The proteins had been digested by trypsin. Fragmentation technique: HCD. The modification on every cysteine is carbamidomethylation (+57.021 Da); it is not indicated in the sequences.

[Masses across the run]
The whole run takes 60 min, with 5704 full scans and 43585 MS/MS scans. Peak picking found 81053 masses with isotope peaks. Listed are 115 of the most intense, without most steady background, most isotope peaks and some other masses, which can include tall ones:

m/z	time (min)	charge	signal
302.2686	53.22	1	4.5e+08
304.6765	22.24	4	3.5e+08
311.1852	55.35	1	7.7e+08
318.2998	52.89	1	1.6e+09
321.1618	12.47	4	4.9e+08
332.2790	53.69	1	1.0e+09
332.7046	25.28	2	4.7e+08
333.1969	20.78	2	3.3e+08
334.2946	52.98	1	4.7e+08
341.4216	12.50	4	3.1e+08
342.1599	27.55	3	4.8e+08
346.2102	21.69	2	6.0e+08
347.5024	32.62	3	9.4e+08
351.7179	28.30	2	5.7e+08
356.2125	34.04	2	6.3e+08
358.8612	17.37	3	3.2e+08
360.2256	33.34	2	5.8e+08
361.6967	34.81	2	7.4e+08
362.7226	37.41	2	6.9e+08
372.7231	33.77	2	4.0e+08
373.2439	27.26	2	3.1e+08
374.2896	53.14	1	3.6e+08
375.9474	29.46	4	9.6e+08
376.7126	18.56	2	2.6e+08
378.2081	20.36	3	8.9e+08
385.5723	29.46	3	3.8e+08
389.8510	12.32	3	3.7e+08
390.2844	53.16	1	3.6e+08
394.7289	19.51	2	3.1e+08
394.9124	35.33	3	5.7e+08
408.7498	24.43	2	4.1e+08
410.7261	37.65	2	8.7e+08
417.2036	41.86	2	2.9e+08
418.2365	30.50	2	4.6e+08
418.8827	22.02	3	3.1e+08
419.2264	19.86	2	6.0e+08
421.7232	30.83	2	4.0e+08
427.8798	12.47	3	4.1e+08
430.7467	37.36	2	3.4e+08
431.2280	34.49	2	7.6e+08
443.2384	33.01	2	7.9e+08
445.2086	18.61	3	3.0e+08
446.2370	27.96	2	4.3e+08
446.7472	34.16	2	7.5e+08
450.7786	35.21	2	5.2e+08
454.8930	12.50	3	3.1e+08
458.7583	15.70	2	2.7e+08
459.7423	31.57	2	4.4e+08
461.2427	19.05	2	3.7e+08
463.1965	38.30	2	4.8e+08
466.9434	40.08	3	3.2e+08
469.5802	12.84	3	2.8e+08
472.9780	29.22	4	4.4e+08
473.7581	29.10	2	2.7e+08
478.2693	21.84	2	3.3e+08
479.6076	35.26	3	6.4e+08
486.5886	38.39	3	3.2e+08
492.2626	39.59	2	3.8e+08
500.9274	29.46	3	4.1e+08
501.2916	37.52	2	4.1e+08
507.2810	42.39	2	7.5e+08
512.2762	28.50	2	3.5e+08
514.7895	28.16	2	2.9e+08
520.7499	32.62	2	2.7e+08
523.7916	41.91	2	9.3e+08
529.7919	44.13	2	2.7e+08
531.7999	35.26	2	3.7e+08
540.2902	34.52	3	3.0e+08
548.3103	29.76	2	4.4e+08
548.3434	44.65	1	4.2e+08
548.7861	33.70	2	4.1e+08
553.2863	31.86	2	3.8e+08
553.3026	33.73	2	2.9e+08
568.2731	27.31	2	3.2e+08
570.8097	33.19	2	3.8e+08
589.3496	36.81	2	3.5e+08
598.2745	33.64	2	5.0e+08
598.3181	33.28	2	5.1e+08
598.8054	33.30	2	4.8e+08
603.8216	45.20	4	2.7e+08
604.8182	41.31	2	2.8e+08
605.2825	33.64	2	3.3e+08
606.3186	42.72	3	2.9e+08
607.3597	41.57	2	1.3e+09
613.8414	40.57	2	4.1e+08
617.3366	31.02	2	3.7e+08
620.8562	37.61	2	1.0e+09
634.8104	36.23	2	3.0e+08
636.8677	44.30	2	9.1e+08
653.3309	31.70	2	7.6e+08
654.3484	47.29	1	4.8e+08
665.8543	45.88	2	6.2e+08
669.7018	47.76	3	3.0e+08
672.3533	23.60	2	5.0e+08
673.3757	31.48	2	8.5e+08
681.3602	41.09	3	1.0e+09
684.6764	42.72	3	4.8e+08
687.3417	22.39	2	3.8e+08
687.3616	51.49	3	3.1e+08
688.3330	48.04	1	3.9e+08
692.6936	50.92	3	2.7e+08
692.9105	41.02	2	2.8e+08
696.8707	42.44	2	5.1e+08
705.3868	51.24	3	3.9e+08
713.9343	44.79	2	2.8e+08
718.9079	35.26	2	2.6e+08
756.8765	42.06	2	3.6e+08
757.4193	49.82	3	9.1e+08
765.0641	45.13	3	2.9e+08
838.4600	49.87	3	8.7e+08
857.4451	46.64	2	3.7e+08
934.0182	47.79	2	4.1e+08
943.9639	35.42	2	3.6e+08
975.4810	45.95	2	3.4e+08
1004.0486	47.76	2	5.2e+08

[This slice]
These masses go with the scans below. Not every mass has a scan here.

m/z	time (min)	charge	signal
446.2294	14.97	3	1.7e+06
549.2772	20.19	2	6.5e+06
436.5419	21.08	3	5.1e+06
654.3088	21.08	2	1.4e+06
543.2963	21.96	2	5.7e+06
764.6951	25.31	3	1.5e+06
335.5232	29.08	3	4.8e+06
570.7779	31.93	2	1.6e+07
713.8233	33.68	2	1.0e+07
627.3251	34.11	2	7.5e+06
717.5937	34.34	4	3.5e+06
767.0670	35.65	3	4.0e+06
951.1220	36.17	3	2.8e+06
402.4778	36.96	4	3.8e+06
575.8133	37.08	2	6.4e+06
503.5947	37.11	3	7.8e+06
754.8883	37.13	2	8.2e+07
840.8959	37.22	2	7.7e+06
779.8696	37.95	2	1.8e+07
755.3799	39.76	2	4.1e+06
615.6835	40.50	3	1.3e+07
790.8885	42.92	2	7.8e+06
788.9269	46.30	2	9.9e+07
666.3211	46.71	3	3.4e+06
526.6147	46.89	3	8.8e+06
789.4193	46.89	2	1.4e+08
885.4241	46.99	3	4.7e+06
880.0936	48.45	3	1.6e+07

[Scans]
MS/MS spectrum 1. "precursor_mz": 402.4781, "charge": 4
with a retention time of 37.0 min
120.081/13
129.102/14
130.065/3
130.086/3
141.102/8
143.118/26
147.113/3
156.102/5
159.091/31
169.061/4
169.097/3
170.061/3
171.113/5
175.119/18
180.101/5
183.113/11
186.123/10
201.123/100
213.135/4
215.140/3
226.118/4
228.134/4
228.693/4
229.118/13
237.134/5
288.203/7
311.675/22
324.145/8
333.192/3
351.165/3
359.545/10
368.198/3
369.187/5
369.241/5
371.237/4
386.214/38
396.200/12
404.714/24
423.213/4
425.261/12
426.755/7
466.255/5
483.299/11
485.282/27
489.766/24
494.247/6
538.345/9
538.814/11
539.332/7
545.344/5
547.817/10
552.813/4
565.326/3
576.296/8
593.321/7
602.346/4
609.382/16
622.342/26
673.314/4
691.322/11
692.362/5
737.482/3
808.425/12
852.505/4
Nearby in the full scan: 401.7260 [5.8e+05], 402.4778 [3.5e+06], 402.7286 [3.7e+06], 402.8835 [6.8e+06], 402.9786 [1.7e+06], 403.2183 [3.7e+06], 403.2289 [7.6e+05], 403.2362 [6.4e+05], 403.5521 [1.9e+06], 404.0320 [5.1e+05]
Assignment: EGLNVELDKAIHLR (prob. 99%)
Ions assigned:
y1	175.12
y5	609.38
y3	425.26
y8++	483.30
y9-H2O++	538.81
y9++	547.82
y4	538.35
y7++	426.76
y2	288.20
y6++	369.24
b2-H2O	169.06
y7	852.51
y3++	213.14
y6	737.48

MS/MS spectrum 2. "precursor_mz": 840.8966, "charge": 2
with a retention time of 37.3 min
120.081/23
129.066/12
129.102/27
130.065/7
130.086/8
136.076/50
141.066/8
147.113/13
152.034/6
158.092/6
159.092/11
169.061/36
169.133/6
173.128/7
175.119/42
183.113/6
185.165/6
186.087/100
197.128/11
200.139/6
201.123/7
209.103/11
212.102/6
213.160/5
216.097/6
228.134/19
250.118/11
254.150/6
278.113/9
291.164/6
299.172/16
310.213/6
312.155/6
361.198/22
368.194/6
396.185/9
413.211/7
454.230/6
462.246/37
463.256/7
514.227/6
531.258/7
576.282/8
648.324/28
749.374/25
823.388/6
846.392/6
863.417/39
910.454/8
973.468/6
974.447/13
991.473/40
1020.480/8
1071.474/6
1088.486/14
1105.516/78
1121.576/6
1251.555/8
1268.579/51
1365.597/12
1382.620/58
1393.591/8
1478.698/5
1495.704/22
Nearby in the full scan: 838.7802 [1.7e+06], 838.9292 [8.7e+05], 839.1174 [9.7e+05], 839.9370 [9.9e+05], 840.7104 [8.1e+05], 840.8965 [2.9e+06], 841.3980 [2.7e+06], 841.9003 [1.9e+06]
Assignment: GQLNYNQNTWTWR (prob. 99%)
Ions assigned:
b2	186.09
y8	1105.52
y10	1382.62
y9	1268.58
immonium Y	136.08
y1	175.12
y7	991.47
y6	863.42
y3	462.25
b2-NH3	169.06
y4	648.32
y5	749.37
y11	1495.70
y2	361.20
int LN	228.13
b3	299.17
y8-NH3	1088.49
y7-NH3	974.45
y10-NH3	1365.60
immonium W	159.09
int NY-CO	250.12
b4-NH3	396.19
int NY	278.11
y9-NH3	1251.56
b5	576.28
b4	413.21
int LN-CO	200.14
a2	158.09
int NT	216.10
y6-NH3	846.39
y7-H2O	973.47

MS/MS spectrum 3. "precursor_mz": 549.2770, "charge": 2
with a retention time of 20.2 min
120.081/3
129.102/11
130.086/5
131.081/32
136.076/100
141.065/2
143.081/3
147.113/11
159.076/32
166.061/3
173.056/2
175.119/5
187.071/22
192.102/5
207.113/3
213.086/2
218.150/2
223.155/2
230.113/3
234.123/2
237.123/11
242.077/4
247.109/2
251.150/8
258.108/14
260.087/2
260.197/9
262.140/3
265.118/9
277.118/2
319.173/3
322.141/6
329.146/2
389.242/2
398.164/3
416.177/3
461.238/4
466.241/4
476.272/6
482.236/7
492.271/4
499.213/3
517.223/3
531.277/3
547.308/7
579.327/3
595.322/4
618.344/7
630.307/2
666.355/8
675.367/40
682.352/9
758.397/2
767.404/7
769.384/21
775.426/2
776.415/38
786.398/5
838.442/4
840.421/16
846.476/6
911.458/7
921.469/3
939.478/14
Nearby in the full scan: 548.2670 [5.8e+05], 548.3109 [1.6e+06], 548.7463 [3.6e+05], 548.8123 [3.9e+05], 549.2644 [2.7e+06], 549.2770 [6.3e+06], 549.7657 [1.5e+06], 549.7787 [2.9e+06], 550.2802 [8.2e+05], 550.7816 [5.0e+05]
Assignment: SAYTGAASEIK (prob. 99%)
Ions assigned:
immonium Y	136.08
y7	675.37
y8	776.42
a2	131.08
b2	159.08
y9	939.48
y1-H2O	129.10
y1	147.11
int YT-CO	237.12
int YT	265.12
y2	260.20
y5	547.31
y6	618.34
y4	476.27
b3	322.14
y1-NH3	130.09
y9-H2O++	461.24
int TGA	230.11
y9-H2O	921.47
int AA	143.08
int YT-H2O	247.11
y3	389.24
y8-H2O	758.40
b2-H2O	141.07

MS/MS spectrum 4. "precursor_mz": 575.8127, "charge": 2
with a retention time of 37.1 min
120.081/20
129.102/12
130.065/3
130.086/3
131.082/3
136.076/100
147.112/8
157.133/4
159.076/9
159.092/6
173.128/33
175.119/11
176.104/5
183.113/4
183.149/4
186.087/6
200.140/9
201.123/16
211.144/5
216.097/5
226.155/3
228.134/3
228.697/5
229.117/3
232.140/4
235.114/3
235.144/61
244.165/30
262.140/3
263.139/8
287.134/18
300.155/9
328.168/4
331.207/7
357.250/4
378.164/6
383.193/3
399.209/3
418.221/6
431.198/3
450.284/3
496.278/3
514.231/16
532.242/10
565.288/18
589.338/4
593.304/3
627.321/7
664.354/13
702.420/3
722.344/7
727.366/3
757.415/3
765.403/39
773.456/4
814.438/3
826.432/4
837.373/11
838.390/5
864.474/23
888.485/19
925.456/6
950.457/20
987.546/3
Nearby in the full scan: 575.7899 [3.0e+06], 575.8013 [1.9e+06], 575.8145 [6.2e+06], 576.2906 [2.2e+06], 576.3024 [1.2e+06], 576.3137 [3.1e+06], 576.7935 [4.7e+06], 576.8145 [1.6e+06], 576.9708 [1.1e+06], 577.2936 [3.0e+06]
Assignment: YVDAIMTIPK (prob. 99%)
Ions assigned:
immonium Y	136.08
a2	235.14
y2	244.17
y8	888.49
y1-H2O	129.10
int DAI	300.16
y1	147.11
b2	263.14
b3	378.16
y5	589.34
y7	773.46
y3	357.25
y2-H2O	226.16
y9	987.55
y6	702.42
int DAIM	431.20
y1-NH3	130.09

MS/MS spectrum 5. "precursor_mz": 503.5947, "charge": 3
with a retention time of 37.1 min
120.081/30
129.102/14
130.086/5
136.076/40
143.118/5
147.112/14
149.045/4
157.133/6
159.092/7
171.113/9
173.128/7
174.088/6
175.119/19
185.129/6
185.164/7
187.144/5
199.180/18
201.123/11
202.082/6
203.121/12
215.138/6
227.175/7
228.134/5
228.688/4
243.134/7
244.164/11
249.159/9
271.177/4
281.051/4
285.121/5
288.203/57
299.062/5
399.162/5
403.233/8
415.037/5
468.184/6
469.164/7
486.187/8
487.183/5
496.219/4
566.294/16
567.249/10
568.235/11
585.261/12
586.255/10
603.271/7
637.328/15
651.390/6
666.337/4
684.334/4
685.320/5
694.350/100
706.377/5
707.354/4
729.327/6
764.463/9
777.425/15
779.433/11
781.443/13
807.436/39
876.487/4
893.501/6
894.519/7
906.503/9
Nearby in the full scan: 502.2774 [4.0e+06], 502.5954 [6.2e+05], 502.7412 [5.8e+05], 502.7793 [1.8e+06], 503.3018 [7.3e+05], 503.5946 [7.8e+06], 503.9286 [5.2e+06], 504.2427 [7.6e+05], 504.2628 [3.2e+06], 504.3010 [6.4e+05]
Assignment: NSGSASVVLGAYDLR (prob. 99%)
Ions assigned:
y6	694.35
y2	288.20
immonium Y	136.08
y7	807.44
y1	175.12
y4	566.29
y5	637.33
b7-H2O	585.26
y8	906.50
int LG	171.11
y3	403.23
b7	603.27
b2	202.08
a2	174.09
int LG-CO	143.12
b6-NH3	487.18
b8-NH3	685.32
b5-H2O	399.16
y2-NH3	271.18
b8-H2O	684.33

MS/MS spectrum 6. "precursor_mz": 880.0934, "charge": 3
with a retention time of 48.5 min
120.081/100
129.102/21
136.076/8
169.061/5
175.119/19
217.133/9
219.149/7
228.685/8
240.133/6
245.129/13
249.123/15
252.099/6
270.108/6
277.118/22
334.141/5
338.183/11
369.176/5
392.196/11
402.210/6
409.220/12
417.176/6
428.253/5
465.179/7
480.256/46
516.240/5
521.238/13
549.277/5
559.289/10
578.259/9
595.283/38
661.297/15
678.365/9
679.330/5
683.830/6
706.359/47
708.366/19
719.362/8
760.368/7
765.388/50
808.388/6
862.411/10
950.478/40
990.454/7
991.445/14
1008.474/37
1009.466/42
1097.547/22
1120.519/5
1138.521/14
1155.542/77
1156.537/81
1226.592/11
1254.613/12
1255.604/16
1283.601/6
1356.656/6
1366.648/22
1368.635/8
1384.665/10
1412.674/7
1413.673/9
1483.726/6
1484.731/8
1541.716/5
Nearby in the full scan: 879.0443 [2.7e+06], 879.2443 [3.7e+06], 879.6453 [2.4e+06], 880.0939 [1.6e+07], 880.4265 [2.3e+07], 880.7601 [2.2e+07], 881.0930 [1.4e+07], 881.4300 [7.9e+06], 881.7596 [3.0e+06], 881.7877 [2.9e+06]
Assignment: KIADMFPFFEGTVFENGIDAAYR (prob. 99%)
Ions assigned:
immonium F	120.08
y10 iso1	1156.54
y10	1155.54
y7	765.39
b6	706.36
y4	480.26
b8	950.48
y5	595.28
y9	1008.47
int FE	277.12
b12-H2O	1366.65
b9	1097.55
y6	708.37
y1	175.12
int FE-CO	249.12
y10-NH3	1138.52
y9-NH3	991.45
int PFFE	521.24
int FP	245.13
y11	1254.61
y3	409.22
y2	338.18
y3-NH3	392.20
b10	1226.59
y8-NH3	862.41
b12	1384.67
b5	559.29
y13 iso1	1413.67
int FP-CO	217.13
a6	678.37
y5-NH3	578.26
b13 iso1	1484.73
immonium Y	136.08
int ADMF	465.18
y9-H2O	990.45
y13	1412.67
b13	1483.73
b7++	402.21
b12-H2O++	683.83
b11	1283.60
a12	1356.66
int FEG	334.14
b4	428.25
b9++	549.28
y14	1541.72

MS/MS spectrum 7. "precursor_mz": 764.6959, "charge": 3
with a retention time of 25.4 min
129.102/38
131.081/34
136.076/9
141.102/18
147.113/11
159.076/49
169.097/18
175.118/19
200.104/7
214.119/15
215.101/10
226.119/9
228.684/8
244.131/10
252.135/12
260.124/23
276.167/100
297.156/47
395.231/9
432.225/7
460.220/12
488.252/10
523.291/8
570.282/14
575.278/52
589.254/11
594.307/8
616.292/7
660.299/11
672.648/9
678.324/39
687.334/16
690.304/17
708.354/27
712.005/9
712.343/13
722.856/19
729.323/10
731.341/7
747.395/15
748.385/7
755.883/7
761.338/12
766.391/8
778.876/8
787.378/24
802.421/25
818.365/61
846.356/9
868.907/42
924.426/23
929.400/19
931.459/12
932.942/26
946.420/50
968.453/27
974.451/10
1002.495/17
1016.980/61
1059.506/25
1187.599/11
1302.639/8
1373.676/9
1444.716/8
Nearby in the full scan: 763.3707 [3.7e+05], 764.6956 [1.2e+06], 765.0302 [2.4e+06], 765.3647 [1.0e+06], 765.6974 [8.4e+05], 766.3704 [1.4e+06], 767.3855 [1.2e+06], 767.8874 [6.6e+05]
Assignment: SATPAQYEAADKIQGADSPDTR (prob. 99%)
Ions assigned:
y2	276.17
y8	818.37
y19++	1016.98
y5	575.28
y9	946.42
b2	159.08
int PAQ	297.16
y16++	868.91
y13-H2O++	678.32
a2	131.08
y18++	968.45
y17++	932.94
y10	1059.51
y15++	787.38
b3	260.12
y17-NH3++	924.43
y14++	722.86
y9-NH3	929.40
y1	175.12
int PA-CO	141.10
int PA	169.10
y6	690.30
y13++	687.33
y20+++ iso1	712.34
y7	761.34
int PAQY	460.22
y11	1187.60
int PAQYEA	660.30
int DK	244.13
y4	488.25
y20+++	712.01
y13	1373.68
immonium Y	136.08
y11++	594.31
y12	1302.64
y14	1444.72
int AQ	200.10

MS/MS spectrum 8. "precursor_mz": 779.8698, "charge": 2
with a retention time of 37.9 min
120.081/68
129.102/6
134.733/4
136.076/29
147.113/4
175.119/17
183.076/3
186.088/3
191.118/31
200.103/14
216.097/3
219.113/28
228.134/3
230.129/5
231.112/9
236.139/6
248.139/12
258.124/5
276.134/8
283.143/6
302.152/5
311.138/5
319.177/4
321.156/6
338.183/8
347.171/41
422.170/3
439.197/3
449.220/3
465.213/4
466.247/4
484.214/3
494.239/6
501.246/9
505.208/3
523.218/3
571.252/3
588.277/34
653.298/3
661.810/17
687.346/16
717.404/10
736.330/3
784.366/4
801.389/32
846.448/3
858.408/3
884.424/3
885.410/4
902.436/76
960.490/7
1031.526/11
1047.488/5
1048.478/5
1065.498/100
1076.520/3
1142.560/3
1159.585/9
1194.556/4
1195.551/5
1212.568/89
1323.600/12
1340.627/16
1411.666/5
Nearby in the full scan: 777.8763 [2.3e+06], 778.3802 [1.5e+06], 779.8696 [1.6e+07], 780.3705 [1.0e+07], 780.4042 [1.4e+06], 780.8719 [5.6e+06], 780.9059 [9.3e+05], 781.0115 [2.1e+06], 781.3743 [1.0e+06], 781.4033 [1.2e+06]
Assignment: FAQFYTNVSYYR (prob. 99%)
Ions assigned:
y8	1065.50
y9	1212.57
y7	902.44
immonium F	120.08
b3	347.17
y4	588.28
y6	801.39
a2	191.12
immonium Y	136.08
b2	219.11
y1	175.12
y10-H2O++	661.81
y5	687.35
y10	1340.63
int AQ	200.10
y10-NH3	1323.60
int QF-CO	248.14
y3	501.25
int QF	276.13
y2	338.18
int FY-CO	283.14
y2-NH3	321.16
b4	494.24
y8-NH3	1048.48
y8-H2O	1047.49
y9-NH3	1195.55
y11	1411.67
int FY	311.14
y9-H2O	1194.56
y7-NH3	885.41
a3	319.18
y6-NH3	784.37
a4	466.25
int TN	216.10
int QFY	439.20
y7-H2O	884.42
y3-NH3	484.21
y4-NH3	571.25

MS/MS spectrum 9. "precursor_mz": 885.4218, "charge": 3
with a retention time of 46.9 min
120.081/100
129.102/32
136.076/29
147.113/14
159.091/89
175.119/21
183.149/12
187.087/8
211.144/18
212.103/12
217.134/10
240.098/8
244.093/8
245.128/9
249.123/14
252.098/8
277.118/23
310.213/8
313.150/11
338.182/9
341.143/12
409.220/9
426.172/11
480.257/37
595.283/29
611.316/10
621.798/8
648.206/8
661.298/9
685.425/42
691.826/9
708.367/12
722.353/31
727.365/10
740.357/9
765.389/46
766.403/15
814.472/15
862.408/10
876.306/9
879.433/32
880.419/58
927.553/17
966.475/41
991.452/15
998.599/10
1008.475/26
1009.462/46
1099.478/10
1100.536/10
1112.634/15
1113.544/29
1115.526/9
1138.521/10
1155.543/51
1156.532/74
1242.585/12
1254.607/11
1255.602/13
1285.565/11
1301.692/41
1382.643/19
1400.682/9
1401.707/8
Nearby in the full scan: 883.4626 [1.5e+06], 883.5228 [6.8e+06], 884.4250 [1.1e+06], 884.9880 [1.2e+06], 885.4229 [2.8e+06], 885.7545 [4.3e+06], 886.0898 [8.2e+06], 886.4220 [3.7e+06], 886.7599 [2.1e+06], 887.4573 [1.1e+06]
Compared with scan 6, this peptide measures about 15.99 Da heavier. Shared peaks include scan 6's y3, y4, y5, y6, y7, y9, y10 and y11. Shifted by that mass: scan 6's b6 to 722.35, b8 to 966.48, b9 to 1113.54, b10 to 1242.59.
Assignment: KIADM(+15.99)FPFFEGTVFENGIDAAYR (prob. 99%)
Ions assigned:
immonium F	120.08
y10	1155.54
y7	765.39
b8	966.48
y4	480.26
y8	879.43
b6	722.35
y5	595.28
b9	1113.54
immonium Y	136.08
y9	1008.48
int FE	277.12
y1	175.12
b12-H2O	1382.64
y9-NH3	991.45
int FE-CO	249.12
y11 iso1	1255.60
b10	1242.59
y6	708.37
y11	1254.61
y10-NH3	1138.52
int FP-CO	217.13
y8-NH3	862.41
int FP	245.13
y2	338.18
y3	409.22
b12-H2O++	691.83
b10++	621.80
int EN	244.09

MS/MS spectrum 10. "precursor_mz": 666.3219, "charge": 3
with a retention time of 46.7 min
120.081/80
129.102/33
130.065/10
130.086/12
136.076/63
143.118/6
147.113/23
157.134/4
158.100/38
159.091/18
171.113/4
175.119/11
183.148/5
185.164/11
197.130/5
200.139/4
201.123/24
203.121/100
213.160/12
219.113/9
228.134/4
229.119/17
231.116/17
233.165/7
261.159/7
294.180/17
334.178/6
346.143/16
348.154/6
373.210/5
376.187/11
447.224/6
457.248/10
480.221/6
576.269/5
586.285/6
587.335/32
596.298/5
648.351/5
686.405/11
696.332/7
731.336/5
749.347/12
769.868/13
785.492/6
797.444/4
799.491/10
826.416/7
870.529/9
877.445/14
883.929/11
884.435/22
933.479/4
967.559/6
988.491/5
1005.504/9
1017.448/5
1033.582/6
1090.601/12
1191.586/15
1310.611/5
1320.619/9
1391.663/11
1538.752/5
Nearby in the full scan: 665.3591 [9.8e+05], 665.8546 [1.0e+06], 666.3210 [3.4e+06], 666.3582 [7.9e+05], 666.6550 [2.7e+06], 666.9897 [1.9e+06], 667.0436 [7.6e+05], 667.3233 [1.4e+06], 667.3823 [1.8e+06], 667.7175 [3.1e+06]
Assignment: MVDLFAEWQKYEYFK (prob. 99%)
Ions assigned:
a2	203.12
immonium F	120.08
immonium Y	136.08
y1-H2O	129.10
int DL-CO	201.12
y1	147.11
y13++ iso1	884.44
immonium W	159.09
int DL	229.12
b2	231.12
y2	294.18
b3	346.14
y8	1191.59
y6	877.45
y11++	769.87
y1-NH3	130.09
y5	749.35
int DLF	376.19
y13++	883.93
y10	1391.66
y3	457.25
y9	1320.62
y7	1005.50
int FA	219.11
y12++	826.42
y10++	696.33
int LF	261.16
int LF-CO	233.17
y4	586.29
int FAE	348.15
int DLFA	447.22
y11	1538.75
y7-NH3	988.49
y5-H2O	731.34
y8++	596.30

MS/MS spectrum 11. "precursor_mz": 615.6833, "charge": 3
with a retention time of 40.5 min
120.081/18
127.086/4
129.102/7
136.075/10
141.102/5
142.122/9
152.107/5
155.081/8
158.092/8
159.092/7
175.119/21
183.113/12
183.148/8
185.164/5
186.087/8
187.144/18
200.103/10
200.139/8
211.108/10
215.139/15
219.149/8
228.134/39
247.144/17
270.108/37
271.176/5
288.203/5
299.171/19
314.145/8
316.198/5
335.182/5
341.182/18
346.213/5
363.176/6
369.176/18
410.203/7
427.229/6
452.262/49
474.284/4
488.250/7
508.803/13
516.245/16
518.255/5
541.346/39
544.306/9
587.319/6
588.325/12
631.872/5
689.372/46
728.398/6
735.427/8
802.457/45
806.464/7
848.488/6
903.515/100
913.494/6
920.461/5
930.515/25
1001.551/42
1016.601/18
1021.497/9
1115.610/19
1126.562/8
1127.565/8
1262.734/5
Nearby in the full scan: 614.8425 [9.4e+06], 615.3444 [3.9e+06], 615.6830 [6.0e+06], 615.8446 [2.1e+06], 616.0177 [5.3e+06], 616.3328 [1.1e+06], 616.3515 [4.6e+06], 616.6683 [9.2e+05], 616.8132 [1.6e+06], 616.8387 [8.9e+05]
Assignment: LTPGDVFVIPAGHPVAVR (prob. 90%)
Ions assigned:
y9	903.52
y9++	452.26
y5	541.35
int PGD	270.11
y1	175.12
y10	1016.60
a2	187.14
immonium F	120.08
int PGDV	369.18
int PGDVF	516.25
b2	215.14
y10++	508.80
y16+++	544.31
y7	735.43
y1-NH3	158.09
y8	806.46
int PAGH	363.18
y5++	271.18
y12	1262.73
y12++	631.87
int VFV	346.21

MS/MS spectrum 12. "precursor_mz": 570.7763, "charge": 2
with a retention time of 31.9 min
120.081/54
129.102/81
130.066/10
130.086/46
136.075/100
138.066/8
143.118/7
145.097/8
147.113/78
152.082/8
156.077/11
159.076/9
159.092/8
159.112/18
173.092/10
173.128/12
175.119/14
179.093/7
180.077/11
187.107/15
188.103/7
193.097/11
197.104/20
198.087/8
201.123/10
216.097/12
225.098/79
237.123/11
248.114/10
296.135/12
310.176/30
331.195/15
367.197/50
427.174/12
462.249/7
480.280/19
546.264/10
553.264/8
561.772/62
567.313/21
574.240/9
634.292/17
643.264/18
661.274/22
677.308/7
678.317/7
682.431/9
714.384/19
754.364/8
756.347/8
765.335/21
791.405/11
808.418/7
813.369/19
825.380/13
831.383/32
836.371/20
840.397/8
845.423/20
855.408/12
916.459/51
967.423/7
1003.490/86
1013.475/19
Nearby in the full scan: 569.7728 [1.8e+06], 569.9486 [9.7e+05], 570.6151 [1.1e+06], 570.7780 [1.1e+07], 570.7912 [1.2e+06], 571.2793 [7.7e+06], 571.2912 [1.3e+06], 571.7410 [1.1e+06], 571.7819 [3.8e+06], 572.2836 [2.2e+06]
Assignment: HSAMFSLGYK (prob. 99%)
Ions assigned:
immonium Y	136.08
y9	1003.49
y1-H2O	129.10
b2	225.10
y1	147.11
prec-H2O++	561.77
immonium F	120.08
y8	916.46
y3	367.20
y1-NH3	130.09
b8	831.38
y2	310.18
b6	661.27
y5	567.31
y7	845.42
a2	197.10
b8-H2O	813.37
y4	480.28
y6	714.38
b6-H2O	643.26
b3	296.14
b4	427.17
int SL-CO	173.13
int SL	201.12
b5	574.24
int SA	159.08
b7-H2O	756.35

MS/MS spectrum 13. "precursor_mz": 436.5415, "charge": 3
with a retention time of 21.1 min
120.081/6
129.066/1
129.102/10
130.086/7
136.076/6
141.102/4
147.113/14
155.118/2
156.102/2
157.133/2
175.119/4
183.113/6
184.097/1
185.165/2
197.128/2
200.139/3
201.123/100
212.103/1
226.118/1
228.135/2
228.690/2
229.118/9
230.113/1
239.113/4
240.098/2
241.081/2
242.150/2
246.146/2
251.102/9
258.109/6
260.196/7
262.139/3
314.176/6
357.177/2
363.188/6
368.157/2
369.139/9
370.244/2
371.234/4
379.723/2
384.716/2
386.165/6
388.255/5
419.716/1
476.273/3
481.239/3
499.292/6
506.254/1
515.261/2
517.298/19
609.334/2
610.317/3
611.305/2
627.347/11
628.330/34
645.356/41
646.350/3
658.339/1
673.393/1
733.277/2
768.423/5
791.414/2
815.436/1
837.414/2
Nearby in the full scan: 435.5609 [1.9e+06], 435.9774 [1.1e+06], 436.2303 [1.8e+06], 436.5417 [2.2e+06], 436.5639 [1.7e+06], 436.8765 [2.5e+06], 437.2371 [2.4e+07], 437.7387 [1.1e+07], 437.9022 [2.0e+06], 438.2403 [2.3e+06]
Assignment: DYTHTDVITDK (prob. 90%)
Ions assigned:
y1	147.11
y1-H2O	129.10
a2	251.10
y1-NH3	130.09
y3	363.19
immonium Y	136.08
y2	262.14
y4	476.27
y7	791.41
b6	733.28
y9++	515.26
y9-H2O++	506.25

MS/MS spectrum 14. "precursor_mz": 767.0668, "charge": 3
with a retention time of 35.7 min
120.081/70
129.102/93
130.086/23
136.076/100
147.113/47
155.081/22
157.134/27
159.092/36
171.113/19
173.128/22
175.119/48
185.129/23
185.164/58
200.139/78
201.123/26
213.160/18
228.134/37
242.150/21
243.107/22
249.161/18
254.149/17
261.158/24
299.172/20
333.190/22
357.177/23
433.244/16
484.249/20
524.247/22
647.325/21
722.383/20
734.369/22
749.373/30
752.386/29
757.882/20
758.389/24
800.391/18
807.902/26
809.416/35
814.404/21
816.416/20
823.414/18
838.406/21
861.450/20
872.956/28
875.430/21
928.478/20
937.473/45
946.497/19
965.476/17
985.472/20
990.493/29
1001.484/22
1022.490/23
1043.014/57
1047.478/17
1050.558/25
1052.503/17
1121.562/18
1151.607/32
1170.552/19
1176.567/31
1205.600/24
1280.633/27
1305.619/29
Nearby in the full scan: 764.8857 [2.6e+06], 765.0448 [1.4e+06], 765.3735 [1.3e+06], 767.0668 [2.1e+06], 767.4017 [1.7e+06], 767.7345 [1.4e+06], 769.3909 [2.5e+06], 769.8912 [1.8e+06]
Assignment: LANQQLQANIDDLKSDVATNK (prob. 99%)
Ions assigned:
y1-H2O	129.10
y1	147.11
y14++	752.39
y16++	872.96
a2	157.13
y15-NH3++	807.90
y11	1205.60
y2	261.16
b2	185.13
y1-NH3	130.09
y7	734.37
int NQQL	484.25
y15++	816.42
y17-NH3++	928.48
b3	299.17
y4	433.24

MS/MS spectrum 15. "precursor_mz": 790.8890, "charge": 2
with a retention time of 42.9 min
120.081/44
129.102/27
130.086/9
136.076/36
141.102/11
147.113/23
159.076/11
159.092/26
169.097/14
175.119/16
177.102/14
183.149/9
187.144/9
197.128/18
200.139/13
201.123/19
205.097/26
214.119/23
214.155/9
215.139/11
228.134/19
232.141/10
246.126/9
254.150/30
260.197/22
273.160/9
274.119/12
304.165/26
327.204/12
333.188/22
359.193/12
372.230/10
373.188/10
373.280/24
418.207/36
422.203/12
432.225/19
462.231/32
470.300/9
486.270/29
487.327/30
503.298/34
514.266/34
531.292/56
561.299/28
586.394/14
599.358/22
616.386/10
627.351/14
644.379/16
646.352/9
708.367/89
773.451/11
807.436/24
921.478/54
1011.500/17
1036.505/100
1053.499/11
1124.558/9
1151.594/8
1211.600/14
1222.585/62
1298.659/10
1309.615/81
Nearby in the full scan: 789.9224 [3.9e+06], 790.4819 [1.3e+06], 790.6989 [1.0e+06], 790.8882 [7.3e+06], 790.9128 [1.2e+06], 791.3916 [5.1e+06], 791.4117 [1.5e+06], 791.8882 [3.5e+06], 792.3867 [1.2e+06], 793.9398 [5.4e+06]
Assignment: GTISWDNVFVETGR (prob. 99%)
Ions assigned:
y9	1036.51
y6	708.37
y11	1309.62
y10	1222.59
y8	921.48
immonium F	120.08
y4	462.23
b3-H2O	254.15
y5	561.30
immonium W	159.09
y7	807.44
int NV	214.12
y3	333.19
int IS	201.12
int TI-H2O	197.13
y1	175.12
b4	359.19
int SW	274.12
b2	159.08
int TI	215.14
y2	232.14
int SW-CO	246.13
int TI-CO	187.14

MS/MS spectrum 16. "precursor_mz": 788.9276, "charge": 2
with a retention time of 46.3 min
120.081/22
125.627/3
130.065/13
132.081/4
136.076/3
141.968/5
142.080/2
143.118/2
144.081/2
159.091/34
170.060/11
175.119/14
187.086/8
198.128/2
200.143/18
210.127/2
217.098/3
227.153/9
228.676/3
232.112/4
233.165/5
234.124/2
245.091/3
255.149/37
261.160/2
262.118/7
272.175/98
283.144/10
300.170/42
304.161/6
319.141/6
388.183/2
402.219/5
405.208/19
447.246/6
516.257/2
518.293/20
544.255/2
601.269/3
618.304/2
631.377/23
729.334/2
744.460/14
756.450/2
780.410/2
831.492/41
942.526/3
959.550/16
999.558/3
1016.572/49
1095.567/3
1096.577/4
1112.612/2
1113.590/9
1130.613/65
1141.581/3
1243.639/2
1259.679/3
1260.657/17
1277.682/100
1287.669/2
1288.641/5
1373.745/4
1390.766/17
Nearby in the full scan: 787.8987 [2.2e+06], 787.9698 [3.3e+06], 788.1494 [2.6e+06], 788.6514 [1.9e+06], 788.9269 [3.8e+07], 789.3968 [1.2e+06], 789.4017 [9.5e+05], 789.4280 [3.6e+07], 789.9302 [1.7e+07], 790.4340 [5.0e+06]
Assignment: WLFNGQSLLLTER (prob. 99%)
Ions assigned:
y11	1277.68
a2	272.18
y10	1130.61
y9	1016.57
b2	300.17
y7	831.49
immonium W	159.09
y5	631.38
immonium F	120.08
y4	518.29
y3	405.21
y11-NH3	1260.66
y12	1390.77
y8	959.55
y1	175.12
y6	744.46
y10-NH3	1113.59
int FN	262.12
y2	304.16
int FNG	319.14
int LF-CO	233.17
y12-NH3	1373.75
y11-H2O	1259.68
y8-NH3	942.53
int FN-CO	234.12
prec-NH3++	780.41
b4-NH3	544.26
int LF	261.16
y3-NH3	388.18
b5	618.30
y10-H2O	1112.61
b6-NH3	729.33

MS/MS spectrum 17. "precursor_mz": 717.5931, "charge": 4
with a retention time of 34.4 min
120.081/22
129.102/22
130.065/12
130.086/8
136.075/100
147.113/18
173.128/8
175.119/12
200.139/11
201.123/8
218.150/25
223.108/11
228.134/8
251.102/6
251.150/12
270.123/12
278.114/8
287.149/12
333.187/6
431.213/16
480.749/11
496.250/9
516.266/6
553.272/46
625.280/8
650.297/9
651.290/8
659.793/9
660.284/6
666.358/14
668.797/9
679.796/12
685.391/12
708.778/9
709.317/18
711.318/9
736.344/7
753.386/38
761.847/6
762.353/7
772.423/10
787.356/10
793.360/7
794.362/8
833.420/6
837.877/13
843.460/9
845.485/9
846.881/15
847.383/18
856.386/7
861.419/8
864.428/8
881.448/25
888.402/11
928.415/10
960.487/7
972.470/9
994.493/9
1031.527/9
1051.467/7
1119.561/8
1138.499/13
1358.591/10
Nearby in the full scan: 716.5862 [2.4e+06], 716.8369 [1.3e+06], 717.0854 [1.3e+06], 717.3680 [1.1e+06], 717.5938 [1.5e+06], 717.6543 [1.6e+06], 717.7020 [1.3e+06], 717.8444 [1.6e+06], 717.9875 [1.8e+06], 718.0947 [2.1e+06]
Assignment: LHCLQNHM(+15.99)QASVSTSYLQSLGYSAR (prob. 90%)
Ions assigned:
immonium Y	136.08
y5	553.27
y7	753.39
y8	881.45
b15-H2O++ iso1	847.38
b15-H2O++	846.88
y6	666.36
b2	251.15
y1	175.12
int SY-CO	223.11
b16-H2O++	928.42
b11++	668.80
y4	496.25
b11-H2O++	659.79
int SL	201.12
b10++	625.28
int SL-CO	173.13
b13++ iso1	762.35
b11-NH3++	660.28
int SY	251.10
b13++	761.85
y3	333.19

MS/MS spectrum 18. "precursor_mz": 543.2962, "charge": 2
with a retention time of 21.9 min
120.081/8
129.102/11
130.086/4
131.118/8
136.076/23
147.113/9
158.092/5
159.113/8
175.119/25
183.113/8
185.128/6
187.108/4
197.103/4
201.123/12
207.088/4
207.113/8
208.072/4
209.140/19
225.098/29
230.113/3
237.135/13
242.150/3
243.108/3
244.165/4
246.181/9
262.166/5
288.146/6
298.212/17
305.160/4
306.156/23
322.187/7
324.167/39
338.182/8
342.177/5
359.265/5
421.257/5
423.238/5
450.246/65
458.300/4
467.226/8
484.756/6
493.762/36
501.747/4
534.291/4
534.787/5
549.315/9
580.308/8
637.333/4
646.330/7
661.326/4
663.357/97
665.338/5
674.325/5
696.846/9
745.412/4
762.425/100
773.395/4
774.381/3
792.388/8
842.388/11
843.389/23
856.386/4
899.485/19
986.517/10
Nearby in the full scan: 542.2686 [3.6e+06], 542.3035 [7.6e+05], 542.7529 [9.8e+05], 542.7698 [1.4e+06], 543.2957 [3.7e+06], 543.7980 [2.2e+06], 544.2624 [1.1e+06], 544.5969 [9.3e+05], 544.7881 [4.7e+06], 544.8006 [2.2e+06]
Assignment: VSHVNQVFR (prob. 99%)
Ions assigned:
y6	762.43
y5	663.36
y7++	450.25
b3	324.17
y8++	493.76
int SH	225.10
y1	175.12
b3-H2O	306.16
y7	899.49
int HV-CO	209.14
int HV	237.14
y8	986.52
y4	549.32
a2	159.11
immonium F	120.08
y2	322.19
y5-NH3	646.33
y8-H2O++	484.76
y3	421.26
prec-NH3++	534.79
int VNQ	342.18
b6	665.34
b4	423.24
y1-NH3	158.09
int SH-CO	197.10
y2-NH3	305.16
b2	187.11
prec-H2O++	534.29
int SH-H2O	207.09
int NQ	243.11

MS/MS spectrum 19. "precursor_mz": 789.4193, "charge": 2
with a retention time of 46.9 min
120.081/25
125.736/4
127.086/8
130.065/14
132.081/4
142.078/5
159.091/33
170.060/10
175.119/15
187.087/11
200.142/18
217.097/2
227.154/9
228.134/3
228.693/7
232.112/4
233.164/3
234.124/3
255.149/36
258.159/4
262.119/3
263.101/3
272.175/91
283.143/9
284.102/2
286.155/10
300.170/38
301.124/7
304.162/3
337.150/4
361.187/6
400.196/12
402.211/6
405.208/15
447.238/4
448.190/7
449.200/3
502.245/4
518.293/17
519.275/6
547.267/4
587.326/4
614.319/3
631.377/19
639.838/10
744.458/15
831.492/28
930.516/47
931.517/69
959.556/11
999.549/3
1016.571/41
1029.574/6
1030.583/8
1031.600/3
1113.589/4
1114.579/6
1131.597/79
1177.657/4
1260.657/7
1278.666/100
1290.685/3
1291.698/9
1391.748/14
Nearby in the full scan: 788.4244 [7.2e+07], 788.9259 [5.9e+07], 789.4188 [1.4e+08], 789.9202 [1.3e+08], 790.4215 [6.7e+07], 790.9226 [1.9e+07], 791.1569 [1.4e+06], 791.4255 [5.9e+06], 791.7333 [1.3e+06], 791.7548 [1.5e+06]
Compared with scan 16, the neutral mass is about 0.98 Da heavier. The peaks in common include that scan's y2, y3, y4, y5, y6, y7, y8 and y9. Moved by the same mass: scan 16's y10 to 1131.60, y11 to 1278.67, y12 to 1391.75.
Assignment: WLFN(+0.98)GQSLLLTER (prob. 99%)
Ions assigned:
y11	1278.67
a2	272.18
y10	1131.60
y9	1016.57
b2	300.17
immonium W	159.09
y7	831.49
immonium F	120.08
y5	631.38
y4	518.29
y3	405.21
y1	175.12
y6	744.46
y12	1391.75
y8	959.56
y11++	639.84
y11-H2O	1260.66
y10-NH3	1114.58
y10-H2O	1113.59
b3	447.24
y2	304.16
y9-NH3	999.55
int FN(+0.98)	263.10

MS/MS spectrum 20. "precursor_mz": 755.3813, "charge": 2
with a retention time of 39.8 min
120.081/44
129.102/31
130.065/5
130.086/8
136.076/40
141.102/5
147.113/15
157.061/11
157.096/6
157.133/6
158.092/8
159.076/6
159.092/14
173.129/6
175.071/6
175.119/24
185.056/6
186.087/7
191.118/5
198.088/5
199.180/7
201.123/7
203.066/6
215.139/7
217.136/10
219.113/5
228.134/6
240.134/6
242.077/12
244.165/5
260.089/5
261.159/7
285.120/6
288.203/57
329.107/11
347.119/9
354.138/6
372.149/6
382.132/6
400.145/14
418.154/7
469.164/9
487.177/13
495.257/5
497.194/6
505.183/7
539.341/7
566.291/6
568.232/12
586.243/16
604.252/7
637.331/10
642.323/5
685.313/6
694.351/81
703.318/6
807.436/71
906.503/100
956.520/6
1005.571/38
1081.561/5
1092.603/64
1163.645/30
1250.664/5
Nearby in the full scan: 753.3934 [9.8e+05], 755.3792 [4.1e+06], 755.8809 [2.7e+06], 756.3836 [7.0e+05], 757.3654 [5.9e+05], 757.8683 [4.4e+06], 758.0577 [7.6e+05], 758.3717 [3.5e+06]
Compared with scan 5, this peptide measures about 0.99 Da heavier. Recurring here: that scan's y1, y2, y4, y5, y6, y7 and y8. Moved by the same mass: scan 5's b2 to 203.07, b7 to 604.25.
Assignment: N(+0.98)SGSASVVLGAYDLR (prob. 99%)
Ions assigned:
y8	906.50
y6	694.35
y7	807.44
y10	1092.60
y2	288.20
immonium Y	136.08
y9	1005.57
y11	1163.65
y1	175.12
b7-H2O	586.24
b5-H2O	400.15
b6-H2O	487.18
b3-H2O	242.08
b4-H2O	329.11
y5	637.33
b4	347.12
y1-NH3	158.09
b6	505.18
b7	604.25
b5	418.15
y4	566.29
b8	703.32
b2-H2O	185.06
b8-H2O	685.31
b2	203.07
int SA	159.08
a2	175.07
b3	260.09
y12	1250.66

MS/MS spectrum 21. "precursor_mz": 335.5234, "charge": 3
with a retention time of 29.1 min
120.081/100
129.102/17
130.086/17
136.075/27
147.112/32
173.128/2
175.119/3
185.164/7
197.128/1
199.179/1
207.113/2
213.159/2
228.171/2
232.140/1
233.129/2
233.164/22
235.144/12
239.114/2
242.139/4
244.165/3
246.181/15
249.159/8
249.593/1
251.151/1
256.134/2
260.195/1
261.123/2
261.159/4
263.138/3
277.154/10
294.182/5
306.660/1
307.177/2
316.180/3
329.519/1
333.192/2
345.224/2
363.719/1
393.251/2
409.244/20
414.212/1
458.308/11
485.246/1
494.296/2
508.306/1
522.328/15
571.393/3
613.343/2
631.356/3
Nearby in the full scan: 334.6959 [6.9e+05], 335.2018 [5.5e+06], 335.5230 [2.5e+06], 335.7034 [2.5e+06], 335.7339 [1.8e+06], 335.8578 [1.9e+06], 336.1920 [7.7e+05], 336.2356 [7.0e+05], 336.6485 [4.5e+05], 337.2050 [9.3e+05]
Assignment: PYLHTVFK (prob. 99%)
Ions assigned:
immonium F	120.08
y1	147.11
immonium Y	136.08
y1-H2O	129.10
y1-NH3	130.09
y2-NH3	277.15
y2	294.18
y5	631.36
y5++	316.18
y5-H2O	613.34
y4	494.30
a2	233.13
y5-H2O++	307.18
b2	261.12
y3	393.25
b4++	256.13
int HT	239.11
b5++	306.66
y3++	197.13
int HTVF	485.25
prec-H2O+++	329.52
int LH	251.15
y6-H2O++	363.72
int YLH	414.21

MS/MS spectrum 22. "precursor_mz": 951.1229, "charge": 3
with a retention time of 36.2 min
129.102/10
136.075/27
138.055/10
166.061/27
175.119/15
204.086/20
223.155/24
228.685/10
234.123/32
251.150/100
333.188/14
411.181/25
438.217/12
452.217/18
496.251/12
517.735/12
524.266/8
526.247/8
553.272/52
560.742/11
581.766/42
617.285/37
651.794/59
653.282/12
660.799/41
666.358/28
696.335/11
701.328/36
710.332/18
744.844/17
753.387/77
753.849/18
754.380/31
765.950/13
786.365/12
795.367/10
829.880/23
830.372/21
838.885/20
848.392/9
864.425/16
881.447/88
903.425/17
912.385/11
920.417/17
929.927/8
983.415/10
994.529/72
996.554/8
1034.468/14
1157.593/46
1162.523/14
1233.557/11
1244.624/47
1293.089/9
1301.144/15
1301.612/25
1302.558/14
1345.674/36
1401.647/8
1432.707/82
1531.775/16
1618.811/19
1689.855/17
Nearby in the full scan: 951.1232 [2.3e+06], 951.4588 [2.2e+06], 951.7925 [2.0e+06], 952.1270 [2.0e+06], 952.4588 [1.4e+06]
Compared with scan 17, the neutral mass is about 16.00 Da lighter. The peaks in common include that scan's b2, y1, y3, y4, y5, y6, y7 and y8. Moved by the same mass, divided by the ion's charge: scan 17's b10++ to 617.29, b11++ to 660.80, b13++ to 753.85.
Assignment: LHCLQNHMQASVSTSYLQSLGYSAR (prob. 99%)
Ions assigned:
b2	251.15
y8	881.45
y13	1432.71
y7	753.39
y9	994.53
b11-H2O++	651.79
y5	553.27
y11	1244.62
y10	1157.59
b9++	581.77
b11++	660.80
b10++	617.29
y12	1345.67
b12-H2O++	701.33
y6	666.36
immonium Y	136.08
b3	411.18
a2	223.16
b15-H2O++	838.89
y15	1618.81
b13++	753.85
b12++	710.33
b7++	452.22
b7	903.43
b13-H2O++	744.84
b16-H2O++	920.42
y16	1689.86
y14	1531.78
y8-NH3	864.43
y1	175.12
y3	333.19
b8	1034.47
b9	1162.52
y4	496.25
b8++	517.74
b10	1233.56
b14-H2O++	795.37
b4	524.27
b12-H2O	1401.65

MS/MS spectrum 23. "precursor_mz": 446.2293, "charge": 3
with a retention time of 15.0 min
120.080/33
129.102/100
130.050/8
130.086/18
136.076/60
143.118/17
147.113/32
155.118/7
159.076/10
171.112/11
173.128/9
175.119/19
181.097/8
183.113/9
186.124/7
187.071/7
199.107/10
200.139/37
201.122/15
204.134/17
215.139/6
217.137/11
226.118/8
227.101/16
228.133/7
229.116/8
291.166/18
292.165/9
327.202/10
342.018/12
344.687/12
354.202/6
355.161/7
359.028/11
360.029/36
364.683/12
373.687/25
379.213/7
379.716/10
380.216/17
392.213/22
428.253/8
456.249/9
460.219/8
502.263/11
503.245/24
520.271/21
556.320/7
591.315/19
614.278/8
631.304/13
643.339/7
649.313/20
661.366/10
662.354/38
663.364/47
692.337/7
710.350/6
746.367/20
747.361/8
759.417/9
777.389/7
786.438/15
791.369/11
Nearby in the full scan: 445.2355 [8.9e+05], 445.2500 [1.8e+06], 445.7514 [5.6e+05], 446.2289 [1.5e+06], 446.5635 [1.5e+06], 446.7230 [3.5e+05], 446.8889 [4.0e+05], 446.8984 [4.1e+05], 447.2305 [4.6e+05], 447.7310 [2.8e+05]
Assignment: YKGLEPEQTSGK (prob. 99%)
Ions assigned:
y1-H2O	129.10
immonium Y	136.08
y1	147.11
y7++	373.69
y5-NH3	503.25
y4	392.21
y5	520.27
y6	649.31
y7	746.37
b5	591.32
y3	291.17
y1-NH3	130.09
y2	204.13
y6-H2O	631.30
b6++	344.69
y7-H2O++	364.68
y5-H2O	502.26
b2	292.17
int KGLE	428.25
int PEQ	355.16
y2-H2O	186.12

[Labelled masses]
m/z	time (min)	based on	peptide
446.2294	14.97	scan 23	YKGLEPEQTSGK
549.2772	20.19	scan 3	SAYTGAASEIK
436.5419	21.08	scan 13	DYTHTDVITDK
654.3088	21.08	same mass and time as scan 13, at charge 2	DYTHTDVITDK
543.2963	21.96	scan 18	VSHVNQVFR
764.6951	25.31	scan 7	SATPAQYEAADKIQGADSPDTR
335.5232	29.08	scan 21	PYLHTVFK
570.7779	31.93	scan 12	HSAMFSLGYK
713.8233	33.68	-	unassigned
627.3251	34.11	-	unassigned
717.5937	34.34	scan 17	LHCLQNHM(+15.99)QASVSTSYLQSLGYSAR
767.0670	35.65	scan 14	LANQQLQANIDDLKSDVATNK
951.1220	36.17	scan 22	LHCLQNHMQASVSTSYLQSLGYSAR
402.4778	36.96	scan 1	EGLNVELDKAIHLR
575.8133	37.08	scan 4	YVDAIMTIPK
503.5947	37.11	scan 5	NSGSASVVLGAYDLR
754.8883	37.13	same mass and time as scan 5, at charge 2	NSGSASVVLGAYDLR
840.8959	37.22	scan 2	GQLNYNQNTWTWR
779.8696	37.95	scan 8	FAQFYTNVSYYR
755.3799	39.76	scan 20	N(+0.98)SGSASVVLGAYDLR
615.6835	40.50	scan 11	LTPGDVFVIPAGHPVAVR
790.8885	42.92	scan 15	GTISWDNVFVETGR
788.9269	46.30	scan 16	WLFNGQSLLLTER
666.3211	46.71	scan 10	MVDLFAEWQKYEYFK
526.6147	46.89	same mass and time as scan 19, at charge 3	WLFN(+0.98)GQSLLLTER
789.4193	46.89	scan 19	WLFN(+0.98)GQSLLLTER
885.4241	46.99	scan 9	KIADM(+15.99)FPFFEGTVFENGIDAAYR
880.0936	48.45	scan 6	KIADMFPFFEGTVFENGIDAAYR